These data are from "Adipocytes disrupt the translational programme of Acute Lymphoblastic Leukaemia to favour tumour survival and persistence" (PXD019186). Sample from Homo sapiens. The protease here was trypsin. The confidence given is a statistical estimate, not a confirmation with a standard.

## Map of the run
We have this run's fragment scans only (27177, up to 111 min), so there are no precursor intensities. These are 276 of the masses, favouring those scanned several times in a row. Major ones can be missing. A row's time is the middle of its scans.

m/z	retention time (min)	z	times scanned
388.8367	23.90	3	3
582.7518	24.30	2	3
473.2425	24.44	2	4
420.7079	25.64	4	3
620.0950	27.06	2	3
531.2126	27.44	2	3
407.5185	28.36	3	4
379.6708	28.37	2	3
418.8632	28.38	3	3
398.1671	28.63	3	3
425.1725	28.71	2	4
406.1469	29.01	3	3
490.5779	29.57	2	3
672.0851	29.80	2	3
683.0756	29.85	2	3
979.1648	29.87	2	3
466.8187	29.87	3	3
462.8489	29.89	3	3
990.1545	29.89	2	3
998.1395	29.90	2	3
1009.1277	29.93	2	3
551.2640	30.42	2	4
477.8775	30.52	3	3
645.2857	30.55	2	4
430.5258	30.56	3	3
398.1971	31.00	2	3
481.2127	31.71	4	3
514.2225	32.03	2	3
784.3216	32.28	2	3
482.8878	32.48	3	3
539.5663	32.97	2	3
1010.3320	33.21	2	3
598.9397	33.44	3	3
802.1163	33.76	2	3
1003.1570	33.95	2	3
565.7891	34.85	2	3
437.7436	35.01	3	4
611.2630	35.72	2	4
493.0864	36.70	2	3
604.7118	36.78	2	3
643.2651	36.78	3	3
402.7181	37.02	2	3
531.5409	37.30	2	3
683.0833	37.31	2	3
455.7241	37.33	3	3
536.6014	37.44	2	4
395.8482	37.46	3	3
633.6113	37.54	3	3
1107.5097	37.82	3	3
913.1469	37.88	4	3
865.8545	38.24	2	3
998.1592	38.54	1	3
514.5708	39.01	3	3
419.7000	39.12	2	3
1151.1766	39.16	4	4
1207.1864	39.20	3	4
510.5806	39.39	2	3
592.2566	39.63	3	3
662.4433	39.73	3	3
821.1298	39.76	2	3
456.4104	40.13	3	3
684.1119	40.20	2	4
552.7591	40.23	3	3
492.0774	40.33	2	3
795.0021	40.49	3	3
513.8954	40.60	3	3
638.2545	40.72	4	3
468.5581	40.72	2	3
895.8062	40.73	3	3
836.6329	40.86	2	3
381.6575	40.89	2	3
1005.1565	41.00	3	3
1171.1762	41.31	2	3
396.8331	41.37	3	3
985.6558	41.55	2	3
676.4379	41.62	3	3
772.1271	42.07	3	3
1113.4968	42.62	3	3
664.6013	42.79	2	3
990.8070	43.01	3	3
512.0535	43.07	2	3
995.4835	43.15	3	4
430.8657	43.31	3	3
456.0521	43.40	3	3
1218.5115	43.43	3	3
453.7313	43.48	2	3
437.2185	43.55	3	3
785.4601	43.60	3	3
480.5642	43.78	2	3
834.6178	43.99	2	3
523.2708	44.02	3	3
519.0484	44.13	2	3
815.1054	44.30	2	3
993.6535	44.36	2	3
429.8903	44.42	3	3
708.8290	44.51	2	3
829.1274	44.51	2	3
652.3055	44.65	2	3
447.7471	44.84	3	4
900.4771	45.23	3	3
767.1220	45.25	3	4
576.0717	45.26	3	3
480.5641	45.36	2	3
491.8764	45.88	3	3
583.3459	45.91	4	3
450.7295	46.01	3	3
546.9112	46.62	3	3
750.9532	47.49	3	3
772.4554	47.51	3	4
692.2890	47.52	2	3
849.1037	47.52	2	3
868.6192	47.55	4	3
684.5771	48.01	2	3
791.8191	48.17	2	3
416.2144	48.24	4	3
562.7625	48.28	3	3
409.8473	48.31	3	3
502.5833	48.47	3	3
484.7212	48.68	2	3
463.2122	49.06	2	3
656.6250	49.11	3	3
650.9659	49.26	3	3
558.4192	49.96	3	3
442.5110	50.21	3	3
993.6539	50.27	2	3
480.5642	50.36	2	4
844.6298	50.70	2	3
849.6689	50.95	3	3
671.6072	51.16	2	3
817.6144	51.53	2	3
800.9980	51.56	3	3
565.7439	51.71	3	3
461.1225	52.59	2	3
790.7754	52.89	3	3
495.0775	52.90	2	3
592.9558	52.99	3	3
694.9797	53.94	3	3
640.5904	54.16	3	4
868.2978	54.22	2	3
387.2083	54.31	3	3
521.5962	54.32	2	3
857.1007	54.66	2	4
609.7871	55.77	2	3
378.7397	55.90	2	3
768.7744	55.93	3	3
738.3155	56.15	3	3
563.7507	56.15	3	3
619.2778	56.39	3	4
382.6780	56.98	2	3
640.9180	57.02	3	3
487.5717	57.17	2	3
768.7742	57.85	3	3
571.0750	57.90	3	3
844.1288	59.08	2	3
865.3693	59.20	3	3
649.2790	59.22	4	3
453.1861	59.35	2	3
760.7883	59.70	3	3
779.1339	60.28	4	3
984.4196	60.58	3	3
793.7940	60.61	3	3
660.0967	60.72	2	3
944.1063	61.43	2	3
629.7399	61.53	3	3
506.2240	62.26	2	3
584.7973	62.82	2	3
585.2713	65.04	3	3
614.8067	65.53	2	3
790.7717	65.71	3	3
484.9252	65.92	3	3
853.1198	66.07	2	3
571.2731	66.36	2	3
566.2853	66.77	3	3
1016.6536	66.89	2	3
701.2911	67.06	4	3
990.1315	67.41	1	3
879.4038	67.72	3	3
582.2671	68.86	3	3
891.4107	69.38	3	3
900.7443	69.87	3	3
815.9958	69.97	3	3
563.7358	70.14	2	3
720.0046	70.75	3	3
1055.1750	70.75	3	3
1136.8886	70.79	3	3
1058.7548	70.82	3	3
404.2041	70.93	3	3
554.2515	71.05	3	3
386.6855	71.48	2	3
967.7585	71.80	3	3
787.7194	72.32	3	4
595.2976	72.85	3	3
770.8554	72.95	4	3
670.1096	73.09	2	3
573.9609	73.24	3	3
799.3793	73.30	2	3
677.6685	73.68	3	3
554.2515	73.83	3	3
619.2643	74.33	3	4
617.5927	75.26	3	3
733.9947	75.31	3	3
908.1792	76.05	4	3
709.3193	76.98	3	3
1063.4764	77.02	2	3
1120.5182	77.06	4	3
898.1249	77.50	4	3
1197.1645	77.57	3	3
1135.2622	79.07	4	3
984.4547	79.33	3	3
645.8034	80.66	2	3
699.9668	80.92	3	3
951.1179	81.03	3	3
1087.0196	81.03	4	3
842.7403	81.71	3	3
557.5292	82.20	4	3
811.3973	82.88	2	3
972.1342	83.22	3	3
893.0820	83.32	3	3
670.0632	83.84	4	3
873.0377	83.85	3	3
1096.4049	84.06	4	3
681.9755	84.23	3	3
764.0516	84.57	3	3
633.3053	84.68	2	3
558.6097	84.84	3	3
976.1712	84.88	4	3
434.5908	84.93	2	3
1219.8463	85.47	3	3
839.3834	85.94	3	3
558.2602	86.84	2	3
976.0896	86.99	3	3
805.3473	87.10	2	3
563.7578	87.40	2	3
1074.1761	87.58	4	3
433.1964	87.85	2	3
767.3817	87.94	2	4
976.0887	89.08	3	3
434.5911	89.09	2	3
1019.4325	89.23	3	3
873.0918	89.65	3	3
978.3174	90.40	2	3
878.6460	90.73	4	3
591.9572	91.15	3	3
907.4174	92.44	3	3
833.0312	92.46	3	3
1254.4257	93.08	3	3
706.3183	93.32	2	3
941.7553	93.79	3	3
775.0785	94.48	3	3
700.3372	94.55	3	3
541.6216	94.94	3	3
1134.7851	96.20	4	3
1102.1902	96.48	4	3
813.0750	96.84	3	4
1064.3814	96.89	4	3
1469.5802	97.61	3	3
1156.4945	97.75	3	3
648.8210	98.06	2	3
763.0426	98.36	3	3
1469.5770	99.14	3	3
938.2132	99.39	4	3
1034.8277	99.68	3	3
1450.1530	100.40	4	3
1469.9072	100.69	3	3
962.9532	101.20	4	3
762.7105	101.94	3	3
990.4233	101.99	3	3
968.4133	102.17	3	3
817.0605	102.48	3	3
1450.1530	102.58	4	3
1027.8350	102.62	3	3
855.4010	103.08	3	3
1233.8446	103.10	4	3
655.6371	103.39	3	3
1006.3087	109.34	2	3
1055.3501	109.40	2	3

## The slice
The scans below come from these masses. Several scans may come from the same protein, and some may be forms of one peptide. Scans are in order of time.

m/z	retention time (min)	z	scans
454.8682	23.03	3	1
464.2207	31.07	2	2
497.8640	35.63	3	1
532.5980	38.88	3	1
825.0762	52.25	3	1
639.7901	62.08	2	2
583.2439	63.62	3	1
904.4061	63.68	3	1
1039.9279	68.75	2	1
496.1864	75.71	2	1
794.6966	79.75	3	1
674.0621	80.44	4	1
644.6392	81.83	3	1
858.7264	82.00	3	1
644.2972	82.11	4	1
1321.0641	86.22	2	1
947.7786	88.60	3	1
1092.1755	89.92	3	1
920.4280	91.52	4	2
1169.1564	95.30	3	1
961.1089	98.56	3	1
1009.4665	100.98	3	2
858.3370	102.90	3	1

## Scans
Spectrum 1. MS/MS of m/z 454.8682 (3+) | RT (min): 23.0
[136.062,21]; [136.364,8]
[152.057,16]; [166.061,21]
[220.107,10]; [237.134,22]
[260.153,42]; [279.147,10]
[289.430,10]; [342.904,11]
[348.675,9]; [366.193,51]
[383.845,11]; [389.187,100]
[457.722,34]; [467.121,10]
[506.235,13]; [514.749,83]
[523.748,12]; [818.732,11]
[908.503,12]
Likeliest peptide: VHNNS(ph)PDTSRR
Posterior probability: 90%
Other candidates: n/a
Protein: BUD13 homolog (BUD13, Q9BRD0)
Fragment ions:
514.749: y9-H3PO4++
366.193: y6++
260.153: y4++
457.722: y8-H3PO4++
237.134: b2

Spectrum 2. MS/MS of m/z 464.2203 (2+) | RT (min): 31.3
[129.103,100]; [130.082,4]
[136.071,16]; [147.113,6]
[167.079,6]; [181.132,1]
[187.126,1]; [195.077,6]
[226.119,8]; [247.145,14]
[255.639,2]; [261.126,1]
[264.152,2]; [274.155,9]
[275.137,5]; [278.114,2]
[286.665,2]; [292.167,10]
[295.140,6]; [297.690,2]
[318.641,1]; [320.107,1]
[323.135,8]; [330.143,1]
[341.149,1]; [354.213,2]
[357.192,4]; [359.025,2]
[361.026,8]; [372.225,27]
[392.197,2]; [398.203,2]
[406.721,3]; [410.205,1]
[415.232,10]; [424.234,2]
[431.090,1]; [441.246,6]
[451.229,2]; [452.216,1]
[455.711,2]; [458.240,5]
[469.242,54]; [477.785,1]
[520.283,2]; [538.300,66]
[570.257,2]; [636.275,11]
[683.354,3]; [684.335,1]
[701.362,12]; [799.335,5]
Likeliest peptide: KYPS(ph)PQK
Posterior probability: 99%
Other candidates: n/a
Protein: RNA-binding protein 27 (RBM27, Q9P2N5)
Fragment ions:
129.103: y1-H2O
538.300: y5-H3PO4
372.225: y3
701.362: y6-H3PO4
636.275: y5
292.167: b2
415.232: p-H3PO4++
274.155: b2-H2O
441.246: y4-H3PO4
147.113: y1
799.335: y6
458.240: b4-H3PO4
275.137: b2-NH3
683.354: b6-H3PO4
354.213: y3-H2O
455.711: p-NH3++
318.641: y5++

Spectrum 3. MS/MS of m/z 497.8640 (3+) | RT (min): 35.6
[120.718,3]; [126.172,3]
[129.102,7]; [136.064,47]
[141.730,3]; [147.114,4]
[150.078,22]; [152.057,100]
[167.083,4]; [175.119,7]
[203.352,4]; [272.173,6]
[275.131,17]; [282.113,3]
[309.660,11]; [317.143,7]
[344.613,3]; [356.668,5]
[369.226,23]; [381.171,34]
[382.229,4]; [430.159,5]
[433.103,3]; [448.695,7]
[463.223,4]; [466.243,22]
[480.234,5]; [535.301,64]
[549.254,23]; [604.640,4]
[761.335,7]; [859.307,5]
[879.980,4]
Likeliest peptide: ARHDS(ph)PDPS(ph)PPR
Posterior probability: 99%
Other candidates: n/a
Protein: BUD13 homolog (BUD13, Q9BRD0)
Fragment ions:
535.301: y5-H3PO4
381.171: b7-H3PO4++
549.254: b5-H3PO4
369.226: y3
275.131: b5-H3PO4++
761.335: b7-H3PO4
317.143: y5++
175.119: y1
272.173: y2
430.159: b7++
859.307: b7
480.234: b4

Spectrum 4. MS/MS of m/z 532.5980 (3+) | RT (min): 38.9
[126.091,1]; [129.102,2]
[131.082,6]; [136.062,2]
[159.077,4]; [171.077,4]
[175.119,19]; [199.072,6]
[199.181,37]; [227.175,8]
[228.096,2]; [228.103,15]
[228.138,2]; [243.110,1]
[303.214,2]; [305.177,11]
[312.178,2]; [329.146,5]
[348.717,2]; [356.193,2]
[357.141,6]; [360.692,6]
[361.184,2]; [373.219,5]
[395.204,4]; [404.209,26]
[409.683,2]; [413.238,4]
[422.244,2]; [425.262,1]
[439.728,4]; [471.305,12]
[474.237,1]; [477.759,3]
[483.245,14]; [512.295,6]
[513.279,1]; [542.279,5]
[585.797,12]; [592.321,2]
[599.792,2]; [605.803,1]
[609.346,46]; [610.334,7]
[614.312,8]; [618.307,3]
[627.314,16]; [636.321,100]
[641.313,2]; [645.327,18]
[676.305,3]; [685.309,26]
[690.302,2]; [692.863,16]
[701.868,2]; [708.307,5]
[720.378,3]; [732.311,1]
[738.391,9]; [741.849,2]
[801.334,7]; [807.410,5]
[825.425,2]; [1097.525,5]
Likeliest peptide: LITSEEERS(ph)PAKR
Posterior probability: 99%
Other candidates: n/a
Protein: TP53-binding protein 1 (TP53BP1, Q12888)
Fragment ions:
636.321: y11-H3PO4++
199.181: a2
685.309: y11++
175.119: y1
692.863: y12-H3PO4++
471.305: y4
585.797: y10-H3PO4++
227.175: b2
542.279: y9-H3PO4++
413.238: y7-H3PO4++
477.759: y8-H3PO4++
676.305: y11-H2O++
741.849: y12++
303.214: y2
348.717: y6-H3PO4++

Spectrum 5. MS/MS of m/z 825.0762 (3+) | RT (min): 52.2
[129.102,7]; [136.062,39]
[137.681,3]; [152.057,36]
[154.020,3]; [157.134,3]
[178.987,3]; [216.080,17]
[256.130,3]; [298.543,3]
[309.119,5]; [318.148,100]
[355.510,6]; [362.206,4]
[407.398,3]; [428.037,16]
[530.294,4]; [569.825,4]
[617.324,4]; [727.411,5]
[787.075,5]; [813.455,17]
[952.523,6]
Likeliest peptide: QSQQPM(ox)KPIS(ph)PVKDPVSPASQK
Posterior probability: 60%
Other candidates: something unlisted 40%
Protein: TP53-binding protein 1 (TP53BP1, Q12888), if the peptide is right
Fragment ions:
813.455: y8
129.102: y1-H2O
952.523: y18-H3PO4++
530.294: y5
362.206: y3
617.324: y6

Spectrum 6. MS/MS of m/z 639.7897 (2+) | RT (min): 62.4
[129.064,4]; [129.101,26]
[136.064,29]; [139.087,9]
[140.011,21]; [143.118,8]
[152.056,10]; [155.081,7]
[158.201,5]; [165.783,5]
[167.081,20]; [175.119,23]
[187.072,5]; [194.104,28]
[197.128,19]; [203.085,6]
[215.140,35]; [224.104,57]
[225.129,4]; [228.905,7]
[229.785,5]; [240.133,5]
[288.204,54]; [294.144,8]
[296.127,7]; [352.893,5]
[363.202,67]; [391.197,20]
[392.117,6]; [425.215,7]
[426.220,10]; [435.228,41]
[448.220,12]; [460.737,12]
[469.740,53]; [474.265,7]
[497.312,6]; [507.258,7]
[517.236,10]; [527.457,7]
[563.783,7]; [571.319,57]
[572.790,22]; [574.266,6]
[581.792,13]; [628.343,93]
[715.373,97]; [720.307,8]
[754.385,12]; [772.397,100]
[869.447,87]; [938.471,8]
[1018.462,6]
Likeliest peptide: EIS(ph)PGSGPGEIR
Posterior probability: 99%
Other candidates: n/a
Protein: Band 4.1-like protein 2 (EPB41L2, O43491)
Fragment ions:
772.397: y8
715.373: y7
628.343: y6
869.447: y9
571.319: y5
288.204: y2
469.740: y10-H3PO4++
435.228: y9++
215.140: a2
175.119: y1
754.385: y8-H2O
426.220: y9-H2O++
938.471: y10-H3PO4
474.265: y4
155.081: internal-PG
392.117: b3-H2O
187.072: internal-GE

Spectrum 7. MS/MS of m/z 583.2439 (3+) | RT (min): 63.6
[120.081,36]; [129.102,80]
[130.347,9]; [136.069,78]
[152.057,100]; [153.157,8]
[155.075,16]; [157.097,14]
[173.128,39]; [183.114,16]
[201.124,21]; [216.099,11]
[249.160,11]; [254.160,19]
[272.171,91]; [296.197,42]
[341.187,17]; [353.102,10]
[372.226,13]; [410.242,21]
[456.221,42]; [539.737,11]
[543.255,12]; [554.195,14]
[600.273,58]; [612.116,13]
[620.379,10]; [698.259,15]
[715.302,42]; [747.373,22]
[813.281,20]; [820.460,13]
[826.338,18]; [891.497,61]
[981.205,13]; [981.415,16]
Likeliest peptide: VTLYNTDQDGSDS(ph)PR
Posterior probability: 99%
Other candidates: n/a
Protein: Forkhead box protein J3 (FOXJ3, Q9UPW0)
Fragment ions:
272.171: y2
600.273: y6-H3PO4
715.302: y7-H3PO4
296.197: b3-H2O
456.221: y4-H3PO4
173.128: a2
201.124: b2
813.281: y7
254.160: y2-H2O
341.187: y3-H3PO4
183.114: b2-H2O
698.259: y6
554.195: y4
543.255: y5-H3PO4
216.099: internal-NT

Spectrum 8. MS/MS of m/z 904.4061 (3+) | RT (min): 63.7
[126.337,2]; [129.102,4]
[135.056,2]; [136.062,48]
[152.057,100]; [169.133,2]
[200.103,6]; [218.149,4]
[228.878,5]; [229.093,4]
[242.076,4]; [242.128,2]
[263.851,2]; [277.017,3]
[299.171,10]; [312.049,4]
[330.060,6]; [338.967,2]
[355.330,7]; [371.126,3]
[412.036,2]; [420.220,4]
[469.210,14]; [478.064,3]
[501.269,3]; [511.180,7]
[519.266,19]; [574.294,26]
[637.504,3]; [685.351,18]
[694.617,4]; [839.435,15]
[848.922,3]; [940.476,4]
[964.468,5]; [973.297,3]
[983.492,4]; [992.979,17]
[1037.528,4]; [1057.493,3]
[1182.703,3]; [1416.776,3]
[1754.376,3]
Likeliest peptide: QAVPSGSSGSLSTSSSSS(ph)PPGTPSPADAK
Posterior probability: 20%
Other candidates: QAVPS(ph)GSSGSLSTSSSSSPPGTPSPADAK 10%; QAVPSGS(ph)SGSLSTSSSSSPPGTPSPADAK 10%; QAVPSGSSGSLSTSSSS(ph)SPPGTPSPADAK 10%; something unlisted 50%
Protein: CCAAT/enhancer-binding protein beta (CEBPB, P17676), if the peptide is right
Fragment ions under the best match:
519.266: y11++
685.351: y7
299.171: b3
200.103: b2
129.102: y1-H2O
1037.528: y11
218.149: y2
940.476: y10
501.269: y5
242.128: y5-H2O++

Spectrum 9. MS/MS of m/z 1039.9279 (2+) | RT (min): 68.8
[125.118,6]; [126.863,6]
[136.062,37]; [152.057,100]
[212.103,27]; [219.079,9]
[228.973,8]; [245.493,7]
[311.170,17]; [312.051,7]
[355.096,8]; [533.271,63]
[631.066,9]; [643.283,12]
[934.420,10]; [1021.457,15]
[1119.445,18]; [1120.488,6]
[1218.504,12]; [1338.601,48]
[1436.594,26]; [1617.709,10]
Likeliest peptide: SMNPNVSMVSSASSS(ph)PSSSR
Posterior probability: 55%
Other candidates: SMNPNVSMVSSAS(ph)SSPSSSR 15%; SMNPNVSMVSSASS(ph)SPSSSR 10%; SMNPNVSMVSS(ph)ASSSPSSSR 5%; something unlisted 15%
Protein: DNA-binding protein SATB2 (SATB2, Q9UPW6)
Fragment ions under the best match:
533.271: y5
1338.601: y14-H3PO4
212.103: internal-NP
1436.594: y14
1119.445: y11
1021.457: y11-H3PO4
643.283: b6
1218.504: y12
934.420: y10-H3PO4
219.079: b2

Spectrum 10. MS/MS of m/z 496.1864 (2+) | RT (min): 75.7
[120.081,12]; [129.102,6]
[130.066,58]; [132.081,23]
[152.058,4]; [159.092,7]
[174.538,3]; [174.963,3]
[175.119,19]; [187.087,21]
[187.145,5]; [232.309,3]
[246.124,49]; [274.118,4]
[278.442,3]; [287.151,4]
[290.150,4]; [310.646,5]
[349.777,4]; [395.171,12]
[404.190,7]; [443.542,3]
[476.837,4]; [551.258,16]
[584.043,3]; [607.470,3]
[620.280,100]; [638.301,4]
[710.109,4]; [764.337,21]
Likeliest peptide: SWS(ph)FNDR
Posterior probability: 99%
Other candidates: n/a
Protein: Potassium voltage-gated channel subfamily KQT member 4 (KCNQ4, P56696) (or a close relative)
Fragment ions:
620.280: y5-H3PO4
246.124: a2
175.119: y1
551.258: y4
120.081: Imm-F
404.190: y3
159.092: Imm-W
310.646: y5-H3PO4++
274.118: b2
290.150: y2

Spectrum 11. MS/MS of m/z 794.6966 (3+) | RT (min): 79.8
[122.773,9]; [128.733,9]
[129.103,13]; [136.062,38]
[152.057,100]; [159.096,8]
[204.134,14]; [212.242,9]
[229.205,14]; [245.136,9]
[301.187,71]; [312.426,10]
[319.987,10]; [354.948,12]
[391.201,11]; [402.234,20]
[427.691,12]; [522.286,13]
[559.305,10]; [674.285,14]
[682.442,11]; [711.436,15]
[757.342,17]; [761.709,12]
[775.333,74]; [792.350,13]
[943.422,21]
Likeliest peptide: SRWDETPASQMGGST(ph)PVLTPGK
Posterior probability: 60%
Other candidates: SRWDETPASQMGGS(ph)TPVLTPGK 25%; SRWDETPAS(ph)QMGGSTPVLTPGK 5%
Protein: Splicing factor 3B subunit 1 (SF3B1, O75533)
Fragment ions under the best match:
775.333: b6
301.187: y3
943.422: b8
402.234: y4
711.436: y7
674.285: b5
204.134: y2
129.103: y1-H2O
427.691: b7-H2O++

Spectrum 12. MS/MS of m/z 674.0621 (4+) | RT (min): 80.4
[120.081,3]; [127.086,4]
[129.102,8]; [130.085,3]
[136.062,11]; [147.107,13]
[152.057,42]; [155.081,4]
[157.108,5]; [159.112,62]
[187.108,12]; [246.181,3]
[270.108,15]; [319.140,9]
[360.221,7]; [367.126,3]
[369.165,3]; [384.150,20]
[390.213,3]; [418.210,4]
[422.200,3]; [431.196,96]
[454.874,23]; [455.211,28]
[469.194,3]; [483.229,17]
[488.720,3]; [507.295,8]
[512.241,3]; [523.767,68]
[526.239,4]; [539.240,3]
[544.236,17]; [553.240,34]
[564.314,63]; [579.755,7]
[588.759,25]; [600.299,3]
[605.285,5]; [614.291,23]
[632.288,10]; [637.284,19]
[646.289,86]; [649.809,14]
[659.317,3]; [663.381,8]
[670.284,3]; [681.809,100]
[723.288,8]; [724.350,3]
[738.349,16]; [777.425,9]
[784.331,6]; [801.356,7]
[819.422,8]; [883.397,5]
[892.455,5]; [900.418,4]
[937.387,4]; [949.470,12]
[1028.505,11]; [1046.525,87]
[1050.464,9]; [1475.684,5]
Likeliest peptide: LMYEHNLQRTAC(cam)NM(ox)TYGSFGGVK
Posterior probability: 45%
Other candidates: LM(ox)YEHNLQRTAC(cam)NMTYGSFGGVK 10%; something unlisted 45%
Protein: Protein PTHB1 (BBS9, Q3SYG4), if the peptide is right
Fragment ions under the best match:
1050.464: b17++
507.295: y5
129.102: y1-H2O
579.755: y11-H2O++
360.221: y4
883.397: b7-H2O
120.081: Imm-F
130.085: y1-NH3
246.181: y2

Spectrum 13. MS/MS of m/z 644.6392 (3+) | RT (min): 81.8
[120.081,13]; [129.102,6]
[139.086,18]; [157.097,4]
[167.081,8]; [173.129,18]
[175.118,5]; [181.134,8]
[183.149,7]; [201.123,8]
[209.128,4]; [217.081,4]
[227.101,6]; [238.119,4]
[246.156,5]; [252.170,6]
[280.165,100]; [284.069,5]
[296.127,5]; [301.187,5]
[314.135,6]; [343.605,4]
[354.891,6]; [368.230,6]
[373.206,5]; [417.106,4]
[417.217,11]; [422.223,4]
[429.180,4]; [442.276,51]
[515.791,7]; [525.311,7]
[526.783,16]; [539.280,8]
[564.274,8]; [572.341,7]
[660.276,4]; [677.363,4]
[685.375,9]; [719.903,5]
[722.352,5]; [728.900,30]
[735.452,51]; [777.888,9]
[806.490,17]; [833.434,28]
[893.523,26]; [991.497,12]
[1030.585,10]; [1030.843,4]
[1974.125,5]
Likeliest peptide: S(ph)PISPELHSAPLT(ph)PVAR
Posterior probability: 99%
Other candidates: n/a
Protein: KAT8 regulatory NSL complex subunit 1 (KANSL1, Q7Z3B3)
Fragment ions:
280.165: b3-H3PO4
442.276: y4
735.452: y7-H3PO4
728.900: y14-H3PO4++
833.434: y7
893.523: y9-H3PO4
173.129: internal-IS-CO
806.490: y8-H3PO4
991.497: y9
417.217: y7++
1030.585: y10-H3PO4
685.375: y13-H3PO4++
777.888: y14++
564.274: internal-PELHS
167.081: b2-H3PO4
201.123: internal-IS
515.791: y10-H3PO4++
525.311: y5-H3PO4
572.341: y11-H3PO4++
227.101: internal-PE
314.135: internal-SPE
368.230: y7-H3PO4++
296.127: internal-SPE-H2O
246.156: y2
175.118: y1
422.223: b8-H3PO4++

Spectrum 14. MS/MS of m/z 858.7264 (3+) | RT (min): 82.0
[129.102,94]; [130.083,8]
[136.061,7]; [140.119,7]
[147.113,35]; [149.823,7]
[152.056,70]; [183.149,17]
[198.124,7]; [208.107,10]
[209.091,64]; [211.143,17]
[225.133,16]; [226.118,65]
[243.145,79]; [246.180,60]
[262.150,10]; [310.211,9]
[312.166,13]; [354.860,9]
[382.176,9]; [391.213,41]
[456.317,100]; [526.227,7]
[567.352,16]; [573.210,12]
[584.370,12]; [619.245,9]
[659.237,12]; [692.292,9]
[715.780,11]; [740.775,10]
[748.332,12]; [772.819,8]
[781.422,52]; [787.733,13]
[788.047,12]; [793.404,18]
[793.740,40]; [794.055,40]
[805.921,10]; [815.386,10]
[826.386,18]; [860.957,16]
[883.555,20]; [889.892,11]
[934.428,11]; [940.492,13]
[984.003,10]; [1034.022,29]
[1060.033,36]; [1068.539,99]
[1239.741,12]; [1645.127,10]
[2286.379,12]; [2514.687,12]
Likeliest peptide: NKS(ph)TSSAMS(ph)GSHQDLSVIQPIVK
Posterior probability: 40%
Other candidates: NKS(ph)TSSAMSGS(ph)HQDLSVIQPIVK 30%; something unlisted 30%
Protein: Rab-3A-interacting protein (RAB3IP, Q96QF0), if the peptide is right
Fragment ions under the best match:
456.317: y4
129.102: y1-H2O
243.145: b2
226.118: b2-NH3
246.180: y2
147.113: y1
1034.022: y20-H3PO4++
883.555: y8
225.133: b2-H2O
860.957: y16-H3PO4++
567.352: y5-NH3
312.166: b3-H3PO4
584.370: y5
1239.741: y11
740.775: b14-H3PO4++
310.211: internal-PIV
619.245: b12-H3PO4++

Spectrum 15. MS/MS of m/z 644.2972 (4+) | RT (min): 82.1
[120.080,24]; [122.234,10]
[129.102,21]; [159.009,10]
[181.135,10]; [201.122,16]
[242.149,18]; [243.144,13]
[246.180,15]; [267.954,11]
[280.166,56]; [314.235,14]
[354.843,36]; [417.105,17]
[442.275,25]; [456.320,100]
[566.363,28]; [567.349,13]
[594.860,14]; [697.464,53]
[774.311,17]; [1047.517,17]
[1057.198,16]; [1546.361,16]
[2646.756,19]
Likeliest peptide: unknown

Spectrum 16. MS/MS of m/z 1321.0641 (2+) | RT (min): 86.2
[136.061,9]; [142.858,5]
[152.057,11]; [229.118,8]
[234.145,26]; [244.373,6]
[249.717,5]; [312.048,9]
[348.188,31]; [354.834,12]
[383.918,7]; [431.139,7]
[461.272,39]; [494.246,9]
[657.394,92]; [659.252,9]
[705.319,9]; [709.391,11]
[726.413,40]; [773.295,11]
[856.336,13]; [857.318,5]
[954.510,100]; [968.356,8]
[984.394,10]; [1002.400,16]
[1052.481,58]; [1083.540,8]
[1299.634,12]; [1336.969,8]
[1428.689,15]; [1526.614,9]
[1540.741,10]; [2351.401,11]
Likeliest peptide: IDEDGENTQIEDTEPMS(ph)PVLNSK
Posterior probability: 99%
Other candidates: n/a
Protein: TP53-binding protein 1 (TP53BP1, Q12888)
Fragment ions:
954.510: y9-H3PO4
657.394: y6
1052.481: y9
726.413: y7-H3PO4
461.272: y4
348.188: y3
234.145: y2
1002.400: b9
856.336: b8-H2O
1299.634: y12-H3PO4
773.295: b7
984.394: b9-H2O
659.252: b6
1083.540: y10-H3PO4
229.118: b2
431.139: internal-EDGE
857.318: b8-NH3

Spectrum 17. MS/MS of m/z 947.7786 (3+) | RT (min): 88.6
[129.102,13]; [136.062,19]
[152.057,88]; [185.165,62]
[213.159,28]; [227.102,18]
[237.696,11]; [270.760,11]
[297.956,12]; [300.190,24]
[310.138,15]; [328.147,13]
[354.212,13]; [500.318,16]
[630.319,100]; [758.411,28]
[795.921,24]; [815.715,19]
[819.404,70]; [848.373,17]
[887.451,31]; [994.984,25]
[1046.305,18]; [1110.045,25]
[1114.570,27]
Likeliest peptide: LVSPETEASEES(ph)LQFNLEKPATGER
Posterior probability: 35%
Other candidates: LVSPETEAS(ph)EESLQFNLEKPATGER 30%; LVSPET(ph)EASEESLQFNLEKPATGER 15%; LVS(ph)PETEASEESLQFNLEKPATGER 10%
Protein: TP53-binding protein 1 (TP53BP1, Q12888)
Fragment ions under the best match:
630.319: y6
185.165: a2
887.451: y8
758.411: y7
213.159: b2
1114.570: y10
300.190: b3
227.102: internal-PE
310.138: internal-PET-H2O
328.147: internal-PET

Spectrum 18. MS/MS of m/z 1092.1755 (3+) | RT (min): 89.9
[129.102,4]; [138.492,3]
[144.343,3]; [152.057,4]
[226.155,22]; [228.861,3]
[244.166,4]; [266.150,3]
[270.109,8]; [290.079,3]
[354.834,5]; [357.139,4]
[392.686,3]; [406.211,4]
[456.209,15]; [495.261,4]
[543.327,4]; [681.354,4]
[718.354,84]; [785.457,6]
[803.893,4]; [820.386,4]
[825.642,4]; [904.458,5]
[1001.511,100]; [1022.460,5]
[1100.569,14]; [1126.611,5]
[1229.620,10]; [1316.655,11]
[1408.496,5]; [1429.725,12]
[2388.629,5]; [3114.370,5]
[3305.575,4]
Likeliest peptide: VSGPDPKPGSNC(cam)S(ph)PAQSVLSEVPSVPTNGMAK
Posterior probability: 65%
Other candidates: VSGPDPKPGS(ph)NC(cam)SPAQSVLSEVPSVPTNGMAK 15%; VSGPDPKPGSNC(cam)SPAQS(ph)VLSEVPSVPTNGMAK 10%
Protein: Ubiquitin-like modifier-activating enzyme 1 (UBA1, P22314)
Fragment ions under the best match:
1001.511: y10
718.354: y7
226.155: internal-PK
456.209: b5
1100.569: y11
1429.725: y14
1316.655: y13
1229.620: y12
270.109: internal-GPD
904.458: y9
681.354: b7
357.139: internal-SGPD
406.211: y4
129.102: y1-H2O

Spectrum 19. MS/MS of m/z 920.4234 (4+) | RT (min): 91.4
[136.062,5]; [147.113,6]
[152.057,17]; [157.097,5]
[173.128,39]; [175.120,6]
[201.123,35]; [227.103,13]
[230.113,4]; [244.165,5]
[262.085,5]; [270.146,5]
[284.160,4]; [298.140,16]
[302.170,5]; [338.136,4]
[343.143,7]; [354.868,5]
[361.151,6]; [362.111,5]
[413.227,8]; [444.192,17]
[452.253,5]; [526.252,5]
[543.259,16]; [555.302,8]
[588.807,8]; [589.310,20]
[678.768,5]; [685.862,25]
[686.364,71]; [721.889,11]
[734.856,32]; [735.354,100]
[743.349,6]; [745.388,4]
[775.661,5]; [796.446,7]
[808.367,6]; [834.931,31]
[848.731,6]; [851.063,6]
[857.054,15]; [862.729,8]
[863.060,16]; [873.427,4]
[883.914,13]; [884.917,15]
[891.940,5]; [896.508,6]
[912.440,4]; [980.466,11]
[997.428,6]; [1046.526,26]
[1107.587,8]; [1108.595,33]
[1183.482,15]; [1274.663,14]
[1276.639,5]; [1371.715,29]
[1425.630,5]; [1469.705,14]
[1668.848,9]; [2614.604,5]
Likeliest peptide: no confident match

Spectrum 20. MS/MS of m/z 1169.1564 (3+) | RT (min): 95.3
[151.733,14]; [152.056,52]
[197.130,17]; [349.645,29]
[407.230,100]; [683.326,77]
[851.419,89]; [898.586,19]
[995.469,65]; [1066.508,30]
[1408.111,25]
Likeliest peptide: (pyro)-QVLT(ph)APGSAGQPRS(ph)EDEDSLEEAGSPAPGPC(cam)PR
Posterior probability: 10%
Other candidates: (pyro)-QVLT(ph)APGSAGQPRSEDEDS(ph)LEEAGSPAPGPC(cam)PR 10%; (pyro)-QVLT(ph)APGS(ph)AGQPRSEDEDSLEEAGSPAPGPC(cam)PR 10%; (pyro)-QVLTAPGS(ph)AGQPRS(ph)EDEDSLEEAGSPAPGPC(cam)PR 10%; something unlisted 60%
Protein: Kelch domain-containing protein 4 (KLHDC4, Q8TBB5), if the peptide is right
Fragment ions under the best match:
407.230: b4-H3PO4
851.419: y8
683.326: y6
995.469: y10
1066.508: y11
1408.111: y27-H2O++

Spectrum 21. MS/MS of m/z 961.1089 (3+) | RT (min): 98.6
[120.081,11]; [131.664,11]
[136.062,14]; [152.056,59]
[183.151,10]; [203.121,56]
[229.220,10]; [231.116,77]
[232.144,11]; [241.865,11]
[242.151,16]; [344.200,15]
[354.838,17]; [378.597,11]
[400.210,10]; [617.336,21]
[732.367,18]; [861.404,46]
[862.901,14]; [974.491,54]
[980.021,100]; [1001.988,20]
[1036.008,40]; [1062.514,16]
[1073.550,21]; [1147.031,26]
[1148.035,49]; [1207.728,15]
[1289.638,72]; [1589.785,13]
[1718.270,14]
Likeliest peptide: MVIQGPSS(ph)PQGEAMVTDVLEDQKEGR
Posterior probability: 80%
Other candidates: MVIQGPS(ph)SPQGEAMVTDVLEDQKEGR 10%
Protein: TP53-binding protein 1 (TP53BP1, Q12888)
Fragment ions under the best match:
231.116: b2
1289.638: y11
203.121: a2
974.491: y8
861.404: y7
1073.550: y9
617.336: y5
732.367: y6
242.151: internal-IQ
344.200: b3
232.144: y2

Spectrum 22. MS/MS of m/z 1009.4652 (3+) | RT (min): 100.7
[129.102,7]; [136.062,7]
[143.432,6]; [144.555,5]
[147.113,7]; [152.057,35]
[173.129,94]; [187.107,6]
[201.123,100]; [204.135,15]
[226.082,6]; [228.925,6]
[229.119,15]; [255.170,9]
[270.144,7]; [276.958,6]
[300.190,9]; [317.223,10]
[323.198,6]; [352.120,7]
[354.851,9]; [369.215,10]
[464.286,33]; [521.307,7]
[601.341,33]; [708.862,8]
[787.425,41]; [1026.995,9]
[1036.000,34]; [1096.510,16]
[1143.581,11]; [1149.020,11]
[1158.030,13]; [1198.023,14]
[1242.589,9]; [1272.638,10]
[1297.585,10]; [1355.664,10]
Likeliest peptide: SLVESVSSS(ph)PNKESNEEEQVWHFLGK
Posterior probability: 40%
Other candidates: SLVES(ph)VSSSPNKESNEEEQVWHFLGK 25%; SLVESVS(ph)SSPNKESNEEEQVWHFLGK 15%; SLVESVSS(ph)SPNKESNEEEQVWHFLGK 10%; something unlisted 10%
Protein: Inorganic pyrophosphatase 2, mitochondrial (PPA2, Q9H2U2)
Fragment ions under the best match:
201.123: b2
173.129: a2
787.425: y6
1036.000: y17++
464.286: y4
601.341: y5
229.119: internal-VE
204.135: y2
1198.023: y20-NH3++
1143.581: y9
317.223: y3
1272.638: y10
300.190: b3
1026.995: y17-H2O++
129.102: y1-H2O
147.113: y1
187.107: y2-NH3

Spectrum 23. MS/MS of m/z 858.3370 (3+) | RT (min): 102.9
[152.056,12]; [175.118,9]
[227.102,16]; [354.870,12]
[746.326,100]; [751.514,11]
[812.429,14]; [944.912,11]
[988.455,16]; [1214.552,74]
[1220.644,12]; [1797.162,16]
Likeliest peptide: C(cam)S(ph)DSQSWEDIAPEIEPC(cam)AENR
Posterior probability: 20%
Other candidates: C(cam)SDSQS(ph)WEDIAPEIEPC(cam)AENR 20%; C(cam)SDS(ph)QSWEDIAPEIEPC(cam)AENR 20%; something unlisted 40%
Protein: TP53-binding protein 1 (TP53BP1, Q12888), if the peptide is right
Fragment ions under the best match:
746.326: y6
1214.552: y10
227.102: internal-PE
988.455: y8
175.118: y1

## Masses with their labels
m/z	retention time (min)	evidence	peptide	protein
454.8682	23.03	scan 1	VHNNS(ph)PDTSRR	BUD13
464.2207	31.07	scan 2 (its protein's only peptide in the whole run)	KYPS(ph)PQK	RBM27 (rests on one peptide)
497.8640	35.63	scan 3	ARHDS(ph)PDPS(ph)PPR	BUD13
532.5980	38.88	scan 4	LITSEEERS(ph)PAKR	TP53BP1
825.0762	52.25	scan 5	QSQQPM(ox)KPIS(ph)PVKDPVSPASQK (uncertain)	TP53BP1, if the peptide is right
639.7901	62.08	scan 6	EIS(ph)PGSGPGEIR	EPB41L2
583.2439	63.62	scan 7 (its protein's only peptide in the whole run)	VTLYNTDQDGSDS(ph)PR	FOXJ3 (rests on one peptide)
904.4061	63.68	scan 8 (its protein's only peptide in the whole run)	QAVPSGSSGSLSTSSSSS(ph)PPGTPSPADAK (only a guess)	CEBPB, if the peptide is right (rests on one peptide)
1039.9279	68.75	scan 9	SMNPNVSMVSSASSS(ph)PSSSR (site uncertain)	SATB2
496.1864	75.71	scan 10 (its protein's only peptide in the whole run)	SWS(ph)FNDR	KCNQ4 (or a close relative) (rests on one peptide)
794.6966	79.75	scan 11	SRWDETPASQMGGST(ph)PVLTPGK (site uncertain)	SF3B1
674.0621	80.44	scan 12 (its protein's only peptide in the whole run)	LMYEHNLQRTAC(cam)NM(ox)TYGSFGGVK (only a guess)	BBS9, if the peptide is right (rests on one peptide)
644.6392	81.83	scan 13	S(ph)PISPELHSAPLT(ph)PVAR	KANSL1
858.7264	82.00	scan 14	NKS(ph)TSSAMS(ph)GSHQDLSVIQPIVK (only a guess)	RAB3IP, if the peptide is right
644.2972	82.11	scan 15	unknown	-
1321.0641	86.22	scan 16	IDEDGENTQIEDTEPMS(ph)PVLNSK	TP53BP1
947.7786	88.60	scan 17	LVSPETEASEES(ph)LQFNLEKPATGER (site uncertain)	TP53BP1
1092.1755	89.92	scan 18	VSGPDPKPGSNC(cam)S(ph)PAQSVLSEVPSVPTNGMAK (site uncertain)	UBA1
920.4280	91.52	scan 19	unknown	-
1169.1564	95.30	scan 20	(pyro)-QVLT(ph)APGSAGQPRS(ph)EDEDSLEEAGSPAPGPC(cam)PR (only a guess)	KLHDC4, if the peptide is right
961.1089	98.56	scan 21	MVIQGPSS(ph)PQGEAMVTDVLEDQKEGR (site uncertain)	TP53BP1
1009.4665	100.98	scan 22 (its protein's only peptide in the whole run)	SLVESVSSS(ph)PNKESNEEEQVWHFLGK (site uncertain)	PPA2 (rests on one peptide)
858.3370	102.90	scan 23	C(cam)S(ph)DSQSWEDIAPEIEPC(cam)AENR (only a guess)	TP53BP1, if the peptide is right

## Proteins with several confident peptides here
- Scans 1 and 3: 2 peptides of BUD13 homolog (BUD13, Q9BRD0). These scans cover residues 193-204 and 244-254 of its 619 residues.
- Scans 4, 16, 17 and 21: 4 peptides of TP53-binding protein 1 (TP53BP1, Q12888). These scans cover residues 536-558, 991-1015, 1107-1132 and 1670-1682 of its 1972 residues. Scans 5 and 23 may belong here too.